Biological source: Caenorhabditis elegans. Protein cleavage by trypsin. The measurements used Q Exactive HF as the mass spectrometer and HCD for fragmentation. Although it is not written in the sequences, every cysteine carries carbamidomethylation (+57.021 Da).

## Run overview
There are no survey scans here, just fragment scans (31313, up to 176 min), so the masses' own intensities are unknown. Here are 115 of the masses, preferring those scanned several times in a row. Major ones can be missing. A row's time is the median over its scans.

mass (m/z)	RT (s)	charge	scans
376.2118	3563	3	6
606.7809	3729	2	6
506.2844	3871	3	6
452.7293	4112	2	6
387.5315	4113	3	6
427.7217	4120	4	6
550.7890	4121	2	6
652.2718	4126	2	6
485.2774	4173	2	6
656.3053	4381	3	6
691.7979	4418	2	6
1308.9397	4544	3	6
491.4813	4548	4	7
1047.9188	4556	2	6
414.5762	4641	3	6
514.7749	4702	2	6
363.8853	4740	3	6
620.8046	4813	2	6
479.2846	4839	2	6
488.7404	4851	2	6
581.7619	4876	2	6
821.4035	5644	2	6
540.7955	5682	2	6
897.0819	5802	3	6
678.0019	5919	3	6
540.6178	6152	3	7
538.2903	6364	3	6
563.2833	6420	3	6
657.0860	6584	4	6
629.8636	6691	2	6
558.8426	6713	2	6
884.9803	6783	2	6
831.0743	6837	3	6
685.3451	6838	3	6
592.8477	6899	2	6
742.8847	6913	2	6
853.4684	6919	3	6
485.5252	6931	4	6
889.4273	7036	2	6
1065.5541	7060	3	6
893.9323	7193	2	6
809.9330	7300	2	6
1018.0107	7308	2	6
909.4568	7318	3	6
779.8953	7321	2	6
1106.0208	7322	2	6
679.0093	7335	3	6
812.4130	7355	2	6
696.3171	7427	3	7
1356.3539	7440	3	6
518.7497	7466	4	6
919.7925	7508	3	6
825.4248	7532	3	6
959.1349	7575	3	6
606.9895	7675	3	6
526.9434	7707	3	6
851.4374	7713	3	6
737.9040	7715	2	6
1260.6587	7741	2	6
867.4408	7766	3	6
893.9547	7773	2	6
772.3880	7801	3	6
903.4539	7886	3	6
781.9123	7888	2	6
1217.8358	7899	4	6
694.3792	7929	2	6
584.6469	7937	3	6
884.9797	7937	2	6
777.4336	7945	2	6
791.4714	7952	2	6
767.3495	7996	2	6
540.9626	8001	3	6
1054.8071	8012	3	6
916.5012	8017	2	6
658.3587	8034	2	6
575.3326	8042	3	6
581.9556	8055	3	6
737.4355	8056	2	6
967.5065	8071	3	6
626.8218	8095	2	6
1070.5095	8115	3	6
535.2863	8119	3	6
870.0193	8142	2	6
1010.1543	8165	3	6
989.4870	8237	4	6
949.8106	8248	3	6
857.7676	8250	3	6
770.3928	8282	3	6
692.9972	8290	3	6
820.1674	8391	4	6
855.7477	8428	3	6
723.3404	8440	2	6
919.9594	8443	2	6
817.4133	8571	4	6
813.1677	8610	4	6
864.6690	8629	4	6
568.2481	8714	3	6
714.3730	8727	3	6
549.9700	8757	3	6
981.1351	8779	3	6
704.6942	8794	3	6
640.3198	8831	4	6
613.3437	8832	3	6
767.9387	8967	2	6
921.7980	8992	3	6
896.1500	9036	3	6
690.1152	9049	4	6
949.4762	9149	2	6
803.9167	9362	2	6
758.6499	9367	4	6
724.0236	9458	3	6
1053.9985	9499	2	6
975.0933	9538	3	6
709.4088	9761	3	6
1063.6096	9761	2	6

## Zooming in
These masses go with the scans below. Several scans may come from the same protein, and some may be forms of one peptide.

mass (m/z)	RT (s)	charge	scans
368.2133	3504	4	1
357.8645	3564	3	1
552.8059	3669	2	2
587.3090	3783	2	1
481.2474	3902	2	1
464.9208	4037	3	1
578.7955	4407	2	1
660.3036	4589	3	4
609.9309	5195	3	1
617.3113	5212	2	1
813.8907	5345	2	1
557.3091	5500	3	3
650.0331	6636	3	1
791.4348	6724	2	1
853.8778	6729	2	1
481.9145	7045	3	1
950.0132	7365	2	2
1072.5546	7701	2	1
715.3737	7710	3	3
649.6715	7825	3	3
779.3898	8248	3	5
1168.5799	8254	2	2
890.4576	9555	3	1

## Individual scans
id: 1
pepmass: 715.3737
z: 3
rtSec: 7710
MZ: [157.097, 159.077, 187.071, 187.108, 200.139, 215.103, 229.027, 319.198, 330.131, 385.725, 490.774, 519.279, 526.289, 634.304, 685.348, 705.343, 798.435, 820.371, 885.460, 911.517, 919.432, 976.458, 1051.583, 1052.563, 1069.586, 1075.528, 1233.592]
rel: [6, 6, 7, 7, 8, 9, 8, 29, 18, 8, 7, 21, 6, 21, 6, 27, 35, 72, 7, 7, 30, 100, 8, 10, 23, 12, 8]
Ions assigned: 319.198 y3; 519.279 y5; 634.304 y6; 705.343 y7; 820.371 y8; 919.432 y9; 976.458 y10; 1075.528 y11; 1233.592 y13; 215.103 b2; 330.131 b3; 685.348 b6; 798.435 b7; 911.517 b8; 1069.586 b10; 200.139 y2-H2O; 490.774 b9-H2O 2+; 1051.583 b10-H2O; 1052.563 b10-NH3; 526.289 b10-H2O 2+; 187.108 a2; 157.097 internal VG; 159.077 internal SA; 187.071 internal DA
Match: VDDLKNILSAVGVDADAETAK
Conf.: 0.99
From: Large ribosomal subunit protein P2 (rplp-2.2, Q9U1X9)

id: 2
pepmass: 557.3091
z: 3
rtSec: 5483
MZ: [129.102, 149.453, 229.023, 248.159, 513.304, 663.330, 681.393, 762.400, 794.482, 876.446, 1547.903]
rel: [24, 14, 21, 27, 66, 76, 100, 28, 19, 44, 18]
Ions assigned: 248.159 y2; 663.330 y6; 762.400 y7; 876.446 y8; 513.304 b5; 681.393 b7; 794.482 b8; 129.102 y1-H2O
Match: GDLKVPAINVNDSVTK
Conf.: 0.90
From: Adenosylhomocysteinase (ahcy-1, P27604)

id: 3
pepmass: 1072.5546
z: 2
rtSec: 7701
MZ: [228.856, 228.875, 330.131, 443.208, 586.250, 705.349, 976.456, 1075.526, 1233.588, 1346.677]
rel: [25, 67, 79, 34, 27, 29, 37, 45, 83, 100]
Same neutral mass as scan 1, in a different charge state and at about the same time. The peaks in common include scan 1's b3, y7, y10, y11 and y13.
Ions assigned: 705.349 y7; 976.456 y10; 1075.526 y11; 1233.588 y13; 1346.677 y14; 330.131 b3; 443.208 b4
Match: VDDLKNILSAVGVDADAETAK
Conf.: 0.90
From: Large ribosomal subunit protein P2 (rplp-2.2, Q9U1X9)

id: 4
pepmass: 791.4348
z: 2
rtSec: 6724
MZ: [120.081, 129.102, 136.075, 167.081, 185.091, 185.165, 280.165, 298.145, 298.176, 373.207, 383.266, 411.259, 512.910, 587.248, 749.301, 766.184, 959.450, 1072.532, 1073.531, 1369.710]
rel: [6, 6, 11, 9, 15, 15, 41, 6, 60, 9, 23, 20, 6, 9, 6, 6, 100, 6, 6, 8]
Ions assigned: 373.207 y3; 749.301 y6; 959.450 y8; 1072.532 y9; 1369.710 y12; 129.102 y1-H2O; 185.165 a2; 280.165 internal PSL-H2O; 298.176 internal PSL; 411.259 internal PSLI; 587.248 internal PLTCD; 1073.531 y9 iso1
Match: IVPSLIPLTCDPEK
Conf.: 0.90
From: Protein kinase domain-containing protein (scyl-1, Q23215)

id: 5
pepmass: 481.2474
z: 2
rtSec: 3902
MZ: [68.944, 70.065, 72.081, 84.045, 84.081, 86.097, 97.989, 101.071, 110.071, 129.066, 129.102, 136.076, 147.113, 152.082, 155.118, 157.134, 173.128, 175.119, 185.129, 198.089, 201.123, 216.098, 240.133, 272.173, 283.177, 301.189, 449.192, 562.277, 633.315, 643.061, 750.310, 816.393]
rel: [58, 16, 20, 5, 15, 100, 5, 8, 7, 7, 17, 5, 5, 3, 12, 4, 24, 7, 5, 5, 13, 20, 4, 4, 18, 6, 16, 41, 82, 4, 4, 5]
Ions assigned: 175.119 y1; 449.192 y3; 562.277 y4; 633.315 y5; 129.066 b2; 216.098 b3; 198.089 b3-H2O; 101.071 a2; 157.134 internal IA-CO; 173.128 internal SI-CO; 185.129 internal IA; 201.123 internal SI; 86.097 immonium L/I
Match: AGSIAINCR
Conf.: 0.99
From: Sodium/potassium-transporting ATPase subunit beta-1 (nkb-1, Q93235)

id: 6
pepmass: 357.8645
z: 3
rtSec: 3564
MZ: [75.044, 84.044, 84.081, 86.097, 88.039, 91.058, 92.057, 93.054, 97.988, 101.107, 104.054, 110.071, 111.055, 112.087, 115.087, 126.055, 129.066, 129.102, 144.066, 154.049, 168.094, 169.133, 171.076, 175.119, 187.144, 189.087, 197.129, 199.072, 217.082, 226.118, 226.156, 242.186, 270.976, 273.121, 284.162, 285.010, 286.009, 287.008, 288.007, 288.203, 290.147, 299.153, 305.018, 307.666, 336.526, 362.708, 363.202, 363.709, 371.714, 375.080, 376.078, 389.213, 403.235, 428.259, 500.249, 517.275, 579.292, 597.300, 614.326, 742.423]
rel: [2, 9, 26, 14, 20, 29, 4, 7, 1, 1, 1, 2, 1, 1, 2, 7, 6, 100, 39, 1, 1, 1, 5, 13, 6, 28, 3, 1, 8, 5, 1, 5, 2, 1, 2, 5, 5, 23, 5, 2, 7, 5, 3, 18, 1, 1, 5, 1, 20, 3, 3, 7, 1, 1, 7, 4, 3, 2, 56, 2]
Ions assigned: 175.119 y1; 290.147 y2; 389.213 y3; 517.275 y4; 614.326 y5; 307.666 y5 2+; 742.423 y6; 371.714 y6 2+; 428.259 y7 2+; 217.082 b2; 273.121 y2-NH3; 500.249 y4-NH3; 597.300 y5-NH3; 299.153 y5-NH3 2+; 362.708 y6-H2O 2+; 363.202 y6-NH3 2+; 199.072 b2-H2O; 88.039 a1; 189.087 a2; 226.118 internal PQ; 226.156 internal KP; 242.186 internal IK; 84.044 immonium Q-NH3; 84.081 immonium K-NH3; 86.097 immonium L/I; 101.107 immonium K; 112.087 immonium R-NH3
Match: DTIKPQVDR
Conf.: 0.99
From: Adenosylhomocysteinase (ahcy-1, P27604)

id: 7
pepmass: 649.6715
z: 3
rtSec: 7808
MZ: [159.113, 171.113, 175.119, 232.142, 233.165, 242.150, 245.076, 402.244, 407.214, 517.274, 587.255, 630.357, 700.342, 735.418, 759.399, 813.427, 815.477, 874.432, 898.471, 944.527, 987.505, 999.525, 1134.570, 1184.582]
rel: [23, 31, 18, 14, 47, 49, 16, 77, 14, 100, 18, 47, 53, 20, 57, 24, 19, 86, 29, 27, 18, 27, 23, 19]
Ions assigned: 175.119 y1; 232.142 y2; 402.244 y4; 517.274 y5; 630.357 y6; 759.399 y7; 874.432 y8; 987.505 y9; 1134.570 y10; 587.255 b5; 700.342 b6; 813.427 b7; 407.214 b7 2+; 171.113 internal AV; 245.076 internal DE
Match: KNSPCILFIDEIDAVGR
Conf.: 0.99
From: AFG3-like protein spg-7 (spg-7, Q9N3T5)

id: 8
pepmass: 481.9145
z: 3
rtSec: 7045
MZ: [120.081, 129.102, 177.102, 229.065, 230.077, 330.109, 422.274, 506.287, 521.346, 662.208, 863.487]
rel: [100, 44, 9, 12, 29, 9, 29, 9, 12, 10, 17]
Ions assigned: 422.274 y3; 521.346 y4; 863.487 y7; 230.077 b2; 129.102 y1-H2O; 120.081 immonium F
Match: NDGFFDNLVFKK
Conf.: 0.90
From: Long-chain-fatty-acid--CoA ligase (acs-13, V6CLI5)

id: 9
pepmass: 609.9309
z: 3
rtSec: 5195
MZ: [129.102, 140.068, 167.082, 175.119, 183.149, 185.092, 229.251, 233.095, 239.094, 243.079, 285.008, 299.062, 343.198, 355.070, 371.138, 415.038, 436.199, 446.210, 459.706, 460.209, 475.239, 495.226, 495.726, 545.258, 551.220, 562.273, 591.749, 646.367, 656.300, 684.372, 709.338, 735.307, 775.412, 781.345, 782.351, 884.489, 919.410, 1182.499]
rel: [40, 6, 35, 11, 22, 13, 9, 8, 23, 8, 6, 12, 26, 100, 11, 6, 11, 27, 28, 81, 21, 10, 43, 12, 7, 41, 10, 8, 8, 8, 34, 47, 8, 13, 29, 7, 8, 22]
Ions assigned: 175.119 y1; 475.239 y4; 562.273 y5; 709.338 y6; 1182.499 y10; 591.749 y10 2+; 243.079 b2-H2O; 371.138 b3-H2O; 551.220 b9-H2O 2+; 233.095 a2
Match: EMQEKPCTDFSGGWR
Conf.: 0.90
From: ABC transporter domain-containing protein (abcf-1, Q19554)

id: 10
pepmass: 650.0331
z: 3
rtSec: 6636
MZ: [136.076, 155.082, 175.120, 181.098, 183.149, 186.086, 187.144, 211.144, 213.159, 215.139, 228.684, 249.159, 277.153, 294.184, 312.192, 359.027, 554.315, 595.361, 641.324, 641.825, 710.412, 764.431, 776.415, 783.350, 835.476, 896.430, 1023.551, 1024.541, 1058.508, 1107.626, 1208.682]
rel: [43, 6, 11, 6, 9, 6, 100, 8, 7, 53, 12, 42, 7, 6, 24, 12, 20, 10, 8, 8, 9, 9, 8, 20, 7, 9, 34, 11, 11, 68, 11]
Ions assigned: 175.120 y1; 595.361 y5; 1107.626 y10; 554.315 y10 2+; 1208.682 y11; 215.139 b2; 187.144 a2; 183.149 internal PI-CO; 211.144 internal PI; 213.159 internal LV; 312.192 internal TPI
Match: TLVDTPITPQSSIGHILR
Conf.: 0.90
From: Myb_DNA-bind_5 domain-containing protein (CELE_K08E7.6, Q21345)

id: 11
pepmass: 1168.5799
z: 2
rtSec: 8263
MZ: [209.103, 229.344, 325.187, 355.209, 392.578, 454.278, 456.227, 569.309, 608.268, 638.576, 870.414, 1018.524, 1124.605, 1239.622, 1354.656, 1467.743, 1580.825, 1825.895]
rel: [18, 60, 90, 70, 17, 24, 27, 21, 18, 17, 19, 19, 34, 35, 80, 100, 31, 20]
Ions assigned: 355.209 y3; 454.278 y4; 1124.605 y11; 1239.622 y12; 1354.656 y13; 1467.743 y14; 1580.825 y15; 1825.895 y17; 1018.524 y19 2+; 608.268 b6-NH3; 209.103 internal HA; 325.187 internal PLN; 456.227 internal PLNM; 569.309 internal PLNMI
Match: DGQPLNMILDDGGDLTNLVHAK
Conf.: 0.90
From: Adenosylhomocysteinase (ahcy-1, P27604)

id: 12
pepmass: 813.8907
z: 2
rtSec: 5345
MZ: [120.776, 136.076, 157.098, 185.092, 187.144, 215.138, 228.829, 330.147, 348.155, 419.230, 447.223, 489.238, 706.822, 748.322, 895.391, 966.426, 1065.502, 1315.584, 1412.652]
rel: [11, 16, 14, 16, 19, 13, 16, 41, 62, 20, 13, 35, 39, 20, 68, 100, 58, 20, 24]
Ions assigned: 489.238 y4; 748.322 y7; 895.391 y8; 966.426 y9; 1065.502 y10; 1315.584 y12; 1412.652 y13; 706.822 y13 2+; 215.138 b2; 187.144 a2; 157.098 internal PS-CO; 185.092 internal PS; 330.147 internal PSY-H2O; 348.155 internal PSY; 447.223 internal PSYV; 136.076 immonium Y
Match: ITPSYVAFSGDQGER
Conf.: 0.99
From: Endoplasmic reticulum chaperone BiP homolog (hsp-4, P20163)

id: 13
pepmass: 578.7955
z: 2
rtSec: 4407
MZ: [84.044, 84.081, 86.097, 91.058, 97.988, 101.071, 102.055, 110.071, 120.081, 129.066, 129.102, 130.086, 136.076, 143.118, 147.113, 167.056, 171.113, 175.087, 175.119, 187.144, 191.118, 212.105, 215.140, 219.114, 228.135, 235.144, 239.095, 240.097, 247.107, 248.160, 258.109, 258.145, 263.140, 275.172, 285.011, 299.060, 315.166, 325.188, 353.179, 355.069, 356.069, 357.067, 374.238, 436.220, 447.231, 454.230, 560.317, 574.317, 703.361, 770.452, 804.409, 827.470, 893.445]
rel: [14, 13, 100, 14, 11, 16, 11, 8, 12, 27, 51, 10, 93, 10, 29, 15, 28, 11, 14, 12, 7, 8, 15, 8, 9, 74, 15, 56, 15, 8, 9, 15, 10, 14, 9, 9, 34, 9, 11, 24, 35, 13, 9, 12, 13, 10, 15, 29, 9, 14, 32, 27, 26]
Ions assigned: 147.113 y1; 275.172 y2; 374.238 y3; 574.317 y5; 703.361 y6; 804.409 y7; 240.097 b2; 353.179 b3; 454.230 b4; 129.102 y1-H2O; 130.086 y1-NH3; 258.145 y2-NH3; 436.220 b4-H2O; 84.044 a1; 212.105 a2; 325.188 a3; 84.081 immonium K-NH3; 86.097 immonium L/I; 101.071 immonium Q; 102.055 immonium E
Match: (-17.03)-QQLTEAEVQK
Conf.: 0.99
From: L-lactate dehydrogenase (ldh-1, Q27888)

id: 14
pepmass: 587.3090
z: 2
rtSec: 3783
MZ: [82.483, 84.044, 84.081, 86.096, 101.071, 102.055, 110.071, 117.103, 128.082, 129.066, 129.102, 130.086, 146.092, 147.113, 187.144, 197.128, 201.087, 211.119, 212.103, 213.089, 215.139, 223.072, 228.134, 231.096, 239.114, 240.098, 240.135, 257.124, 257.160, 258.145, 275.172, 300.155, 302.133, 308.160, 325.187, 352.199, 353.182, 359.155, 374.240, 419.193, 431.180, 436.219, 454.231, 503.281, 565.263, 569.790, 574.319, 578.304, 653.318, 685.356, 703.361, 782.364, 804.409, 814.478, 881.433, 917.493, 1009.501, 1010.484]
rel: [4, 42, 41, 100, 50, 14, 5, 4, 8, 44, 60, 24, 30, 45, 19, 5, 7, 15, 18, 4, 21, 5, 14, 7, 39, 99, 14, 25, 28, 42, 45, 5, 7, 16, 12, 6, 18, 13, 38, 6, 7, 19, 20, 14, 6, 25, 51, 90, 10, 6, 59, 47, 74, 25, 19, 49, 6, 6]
Against scan 13, the neutral mass is about 17.03 Da heavier. Shared peaks include that scan's y1, y2, y3, y5, y6 and y7. Moved by the same mass: scan 13's b2 to 257.124.
Ions assigned: 147.113 y1; 275.172 y2; 374.240 y3; 503.281 y4; 574.319 y5; 703.361 y6; 804.409 y7; 917.493 y8; 257.124 b2; 129.102 y1-H2O; 130.086 y1-NH3; 257.160 y2-H2O; 258.145 y2-NH3; 685.356 y6-H2O; 239.114 b2-H2O; 240.098 b2-NH3; 352.199 b3-H2O; 353.182 b3-NH3; 454.231 b4-NH3; 653.318 b6-H2O; 782.364 b7-H2O; 881.433 b8-H2O; 1009.501 b9-H2O; 1010.484 b9-NH3; 101.071 a1; 578.304 precursor-H2O 2+; 187.144 internal LT-CO; 197.128 internal LT-H2O; 201.087 internal EA; 213.089 internal TE-H2O; 215.139 internal LT; 228.134 internal VQ; 231.096 internal TE; 300.155 internal AEV; 302.133 internal TEA; 431.180 internal TEAE; 84.044 immonium E-H2O; 84.081 immonium K-NH3; 86.096 immonium L/I; 102.055 immonium E
Match: QQLTEAEVQK
Conf.: 0.99
From: L-lactate dehydrogenase (ldh-1, Q27888)

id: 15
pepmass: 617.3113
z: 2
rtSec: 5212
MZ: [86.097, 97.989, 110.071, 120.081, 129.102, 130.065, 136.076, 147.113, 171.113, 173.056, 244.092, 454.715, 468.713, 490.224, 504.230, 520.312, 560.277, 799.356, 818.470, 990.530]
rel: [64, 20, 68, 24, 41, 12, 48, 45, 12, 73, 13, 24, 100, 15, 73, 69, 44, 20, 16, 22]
Ions assigned: 147.113 y1; 520.312 y4; 818.470 y7; 990.530 y9; 173.056 b2; 244.092 b3; 129.102 y1-H2O; 86.097 immonium L/I; 136.076 immonium Y
Match: DGAGDGQIPYIK
Conf.: 0.90
From: Piwi-like protein 1 (prg-1, P90786)

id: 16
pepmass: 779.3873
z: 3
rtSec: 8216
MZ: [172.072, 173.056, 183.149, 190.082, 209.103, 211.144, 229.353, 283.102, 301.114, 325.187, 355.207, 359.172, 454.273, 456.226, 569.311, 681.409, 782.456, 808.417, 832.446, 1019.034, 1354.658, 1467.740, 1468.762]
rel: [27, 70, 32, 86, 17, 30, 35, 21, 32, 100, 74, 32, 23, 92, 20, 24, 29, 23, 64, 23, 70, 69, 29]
The same neutral mass as scan 11, at another charge. Shared peaks include that scan's y3, y4, y13 and y14.
Ions assigned: 355.207 y3; 454.273 y4; 681.409 y6; 782.456 y7; 1354.658 y13; 1467.740 y14; 173.056 b2; 301.114 b3; 283.102 b3-H2O; 183.149 internal PL-CO; 209.103 internal HA; 211.144 internal PL; 325.187 internal PLN; 359.172 internal LNM; 456.226 internal PLNM; 569.311 internal PLNMI
Match: DGQPLNMILDDGGDLTNLVHAK
Conf.: 0.90
From: Adenosylhomocysteinase (ahcy-1, P27604)

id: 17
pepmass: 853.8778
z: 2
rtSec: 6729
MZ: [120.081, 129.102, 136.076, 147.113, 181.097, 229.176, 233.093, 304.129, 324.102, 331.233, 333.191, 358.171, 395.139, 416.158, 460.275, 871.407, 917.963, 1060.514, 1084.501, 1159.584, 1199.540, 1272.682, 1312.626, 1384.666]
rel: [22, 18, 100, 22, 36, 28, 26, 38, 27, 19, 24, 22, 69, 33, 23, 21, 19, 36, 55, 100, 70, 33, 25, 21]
Ions assigned: 333.191 y3; 871.407 y7; 1084.501 y10; 1199.540 y11; 1312.626 y12; 324.102 b2; 395.139 b3; 120.081 immonium F; 136.076 immonium Y
Match: YCAIDGGVFFEDGTR
Conf.: 0.80
Alternative assignments: YCALDGGVFFEDGTR (confidence 0.10)
From: Nematode cuticle collagen N-terminal domain-containing protein (col-133, Q9XUE9) (or a close relative)

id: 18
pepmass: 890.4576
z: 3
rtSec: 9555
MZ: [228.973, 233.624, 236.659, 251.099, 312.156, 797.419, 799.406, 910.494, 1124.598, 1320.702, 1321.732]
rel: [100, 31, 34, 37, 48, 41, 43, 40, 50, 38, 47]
Ions assigned: 797.419 y6; 910.494 y7; 1124.598 y9; 1320.702 y11; 251.099 b2
Match: YSPDTCILVVSNPVDVLTYVTWK
Conf.: 0.60
From: L-lactate dehydrogenase (ldh-1, Q27888), if the peptide is right

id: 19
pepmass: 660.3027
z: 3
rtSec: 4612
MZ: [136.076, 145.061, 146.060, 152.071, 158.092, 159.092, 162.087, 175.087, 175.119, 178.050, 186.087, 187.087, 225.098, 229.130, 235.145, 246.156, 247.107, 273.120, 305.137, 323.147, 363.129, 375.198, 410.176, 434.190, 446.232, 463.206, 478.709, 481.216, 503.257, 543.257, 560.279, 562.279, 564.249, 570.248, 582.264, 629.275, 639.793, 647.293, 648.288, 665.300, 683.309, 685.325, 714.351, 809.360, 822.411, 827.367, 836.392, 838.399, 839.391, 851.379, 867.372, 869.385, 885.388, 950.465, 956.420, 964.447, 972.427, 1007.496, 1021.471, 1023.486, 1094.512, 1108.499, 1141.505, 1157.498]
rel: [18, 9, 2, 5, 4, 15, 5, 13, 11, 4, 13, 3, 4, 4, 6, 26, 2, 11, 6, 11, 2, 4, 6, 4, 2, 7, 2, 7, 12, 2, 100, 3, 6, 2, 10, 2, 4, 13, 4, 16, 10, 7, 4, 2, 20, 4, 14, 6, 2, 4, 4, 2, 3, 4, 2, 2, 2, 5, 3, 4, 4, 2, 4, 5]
Ions assigned: none
Match: no confident match

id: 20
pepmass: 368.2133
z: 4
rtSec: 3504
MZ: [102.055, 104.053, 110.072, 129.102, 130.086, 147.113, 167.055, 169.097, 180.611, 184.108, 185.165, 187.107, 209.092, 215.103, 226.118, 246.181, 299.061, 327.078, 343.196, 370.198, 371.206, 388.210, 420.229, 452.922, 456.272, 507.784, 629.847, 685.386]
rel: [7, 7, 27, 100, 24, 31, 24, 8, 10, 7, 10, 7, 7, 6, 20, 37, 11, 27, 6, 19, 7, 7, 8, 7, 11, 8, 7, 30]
Ions assigned: 147.113 y1; 246.181 y2; 685.386 y6; 343.196 y6 2+; 507.784 y9 2+; 452.922 y12 3+; 129.102 y1-H2O; 130.086 y1-NH3; 185.165 a2; 102.055 immonium E
Match: IVDKSNKPNVEVK
Conf.: 0.90
From: Endoplasmic reticulum chaperone BiP homolog (hsp-4, P20163)

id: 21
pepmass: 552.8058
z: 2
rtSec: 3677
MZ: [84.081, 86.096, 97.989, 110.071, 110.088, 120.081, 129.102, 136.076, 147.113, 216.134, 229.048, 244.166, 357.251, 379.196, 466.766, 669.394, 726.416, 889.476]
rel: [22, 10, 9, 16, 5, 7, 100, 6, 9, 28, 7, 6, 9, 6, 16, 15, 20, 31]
Ions assigned: 147.113 y1; 357.251 y3; 669.394 y6; 726.416 y7; 889.476 y8; 216.134 b2; 379.196 b3; 129.102 y1-H2O; 84.081 immonium K-NH3; 86.096 immonium L/I; 136.076 immonium Y
Match: SKYGPSQPLK
Conf.: 0.99
From: Adenosylhomocysteinase (ahcy-1, P27604)

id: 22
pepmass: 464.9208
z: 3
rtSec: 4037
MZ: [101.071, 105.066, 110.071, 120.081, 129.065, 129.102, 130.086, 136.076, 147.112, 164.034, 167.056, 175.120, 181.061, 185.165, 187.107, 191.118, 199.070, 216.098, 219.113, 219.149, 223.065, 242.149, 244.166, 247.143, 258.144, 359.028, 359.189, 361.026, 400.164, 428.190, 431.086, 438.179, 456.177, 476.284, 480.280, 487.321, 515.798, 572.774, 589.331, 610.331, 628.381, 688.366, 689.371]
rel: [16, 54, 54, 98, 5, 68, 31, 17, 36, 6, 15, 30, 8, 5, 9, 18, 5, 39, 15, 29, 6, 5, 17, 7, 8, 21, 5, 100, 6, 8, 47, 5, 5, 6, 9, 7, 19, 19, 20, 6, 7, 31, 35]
Ions assigned: 147.112 y1; 487.321 y4; 244.166 y4 2+; 480.280 y8 2+; 515.798 y9 2+; 589.331 y10 2+; 216.098 b2; 129.102 y1-H2O; 130.086 y1-NH3; 258.144 y2-NH3; 199.070 b2-NH3; 101.071 immonium Q; 120.081 immonium F
Match: SQFATDKQVLQK
Conf.: 0.90
From: Glutamine synthetase (gln-3, Q9U307)

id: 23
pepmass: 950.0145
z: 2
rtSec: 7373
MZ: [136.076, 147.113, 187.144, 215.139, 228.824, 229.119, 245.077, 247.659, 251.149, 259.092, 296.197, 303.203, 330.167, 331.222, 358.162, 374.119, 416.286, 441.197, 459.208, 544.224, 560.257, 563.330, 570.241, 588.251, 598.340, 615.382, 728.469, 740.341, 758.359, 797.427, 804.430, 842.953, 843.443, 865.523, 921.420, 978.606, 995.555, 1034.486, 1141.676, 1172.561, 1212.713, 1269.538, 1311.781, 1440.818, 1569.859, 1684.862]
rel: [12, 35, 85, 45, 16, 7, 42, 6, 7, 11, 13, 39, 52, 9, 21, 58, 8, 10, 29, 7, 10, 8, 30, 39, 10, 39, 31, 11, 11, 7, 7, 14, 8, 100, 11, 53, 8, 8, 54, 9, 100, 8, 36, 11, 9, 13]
Ions assigned: 147.113 y1; 303.203 y3; 416.286 y4; 615.382 y6; 728.469 y7; 865.523 y8; 978.606 y9; 1141.676 y10; 1212.713 y11; 1311.781 y12; 1440.818 y13; 1569.859 y14; 842.953 y15 2+; 215.139 b2; 330.167 b3; 459.208 b4; 588.251 b5; 758.359 b7; 921.420 b8; 598.340 y11-NH3 2+; 441.197 b4-H2O; 570.241 b5-H2O; 740.341 b7-H2O; 187.144 a2; 560.257 a5; 229.119 internal LD; 245.077 internal DE; 251.149 internal LH; 259.092 internal EE; 358.162 internal LDE; 374.119 internal DEE; 136.076 immonium Y
Match: TLDEEVAYLHLAQLGVK
Conf.: 0.99
From: Adenosylhomocysteinase (ahcy-1, P27604)

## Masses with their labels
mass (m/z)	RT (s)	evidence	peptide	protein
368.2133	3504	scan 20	IVDKSNKPNVEVK	hsp-4
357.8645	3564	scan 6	DTIKPQVDR	ahcy-1
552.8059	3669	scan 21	SKYGPSQPLK	ahcy-1
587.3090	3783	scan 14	QQLTEAEVQK	ldh-1
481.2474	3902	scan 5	AGSIAINCR	nkb-1
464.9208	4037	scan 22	SQFATDKQVLQK	gln-3
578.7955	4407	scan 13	(-17.03)-QQLTEAEVQK	ldh-1
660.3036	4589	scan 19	unassigned	-
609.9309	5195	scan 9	EMQEKPCTDFSGGWR	abcf-1
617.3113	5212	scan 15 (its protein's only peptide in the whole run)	DGAGDGQIPYIK	prg-1 (rests on one peptide)
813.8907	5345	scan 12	ITPSYVAFSGDQGER	hsp-4
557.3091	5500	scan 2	GDLKVPAINVNDSVTK	ahcy-1
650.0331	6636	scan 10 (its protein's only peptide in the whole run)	TLVDTPITPQSSIGHILR	Myb_DNA-bind_5 domain-containing protein (Q21345) (rests on one peptide)
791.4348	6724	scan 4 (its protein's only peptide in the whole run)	IVPSLIPLTCDPEK	scyl-1 (rests on one peptide)
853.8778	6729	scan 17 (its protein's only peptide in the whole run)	YCAIDGGVFFEDGTR (I or L uncertain)	col-133 (or a close relative) (rests on one peptide)
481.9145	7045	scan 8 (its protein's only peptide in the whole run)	NDGFFDNLVFKK	acs-13 (rests on one peptide)
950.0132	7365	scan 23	TLDEEVAYLHLAQLGVK	ahcy-1
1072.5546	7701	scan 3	VDDLKNILSAVGVDADAETAK	rplp-2.2
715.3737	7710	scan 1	VDDLKNILSAVGVDADAETAK	rplp-2.2
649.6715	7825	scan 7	KNSPCILFIDEIDAVGR	spg-7
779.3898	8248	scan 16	DGQPLNMILDDGGDLTNLVHAK	ahcy-1
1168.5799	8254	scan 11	DGQPLNMILDDGGDLTNLVHAK	ahcy-1
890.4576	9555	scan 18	YSPDTCILVVSNPVDVLTYVTWK (uncertain)	ldh-1, if the peptide is right

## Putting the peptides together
- Scans 2, 6, 11, 16, 21 and 23: 5 peptides of Adenosylhomocysteinase (ahcy-1, P27604). These scans cover residues 38-47, 123-144, 173-188, 321-329 and 394-410 of its 437 residues.
- Scans 12 and 20: 2 peptides of Endoplasmic reticulum chaperone BiP homolog (hsp-4, P20163). These scans cover residues 63-77 and 122-134 of its 657 residues.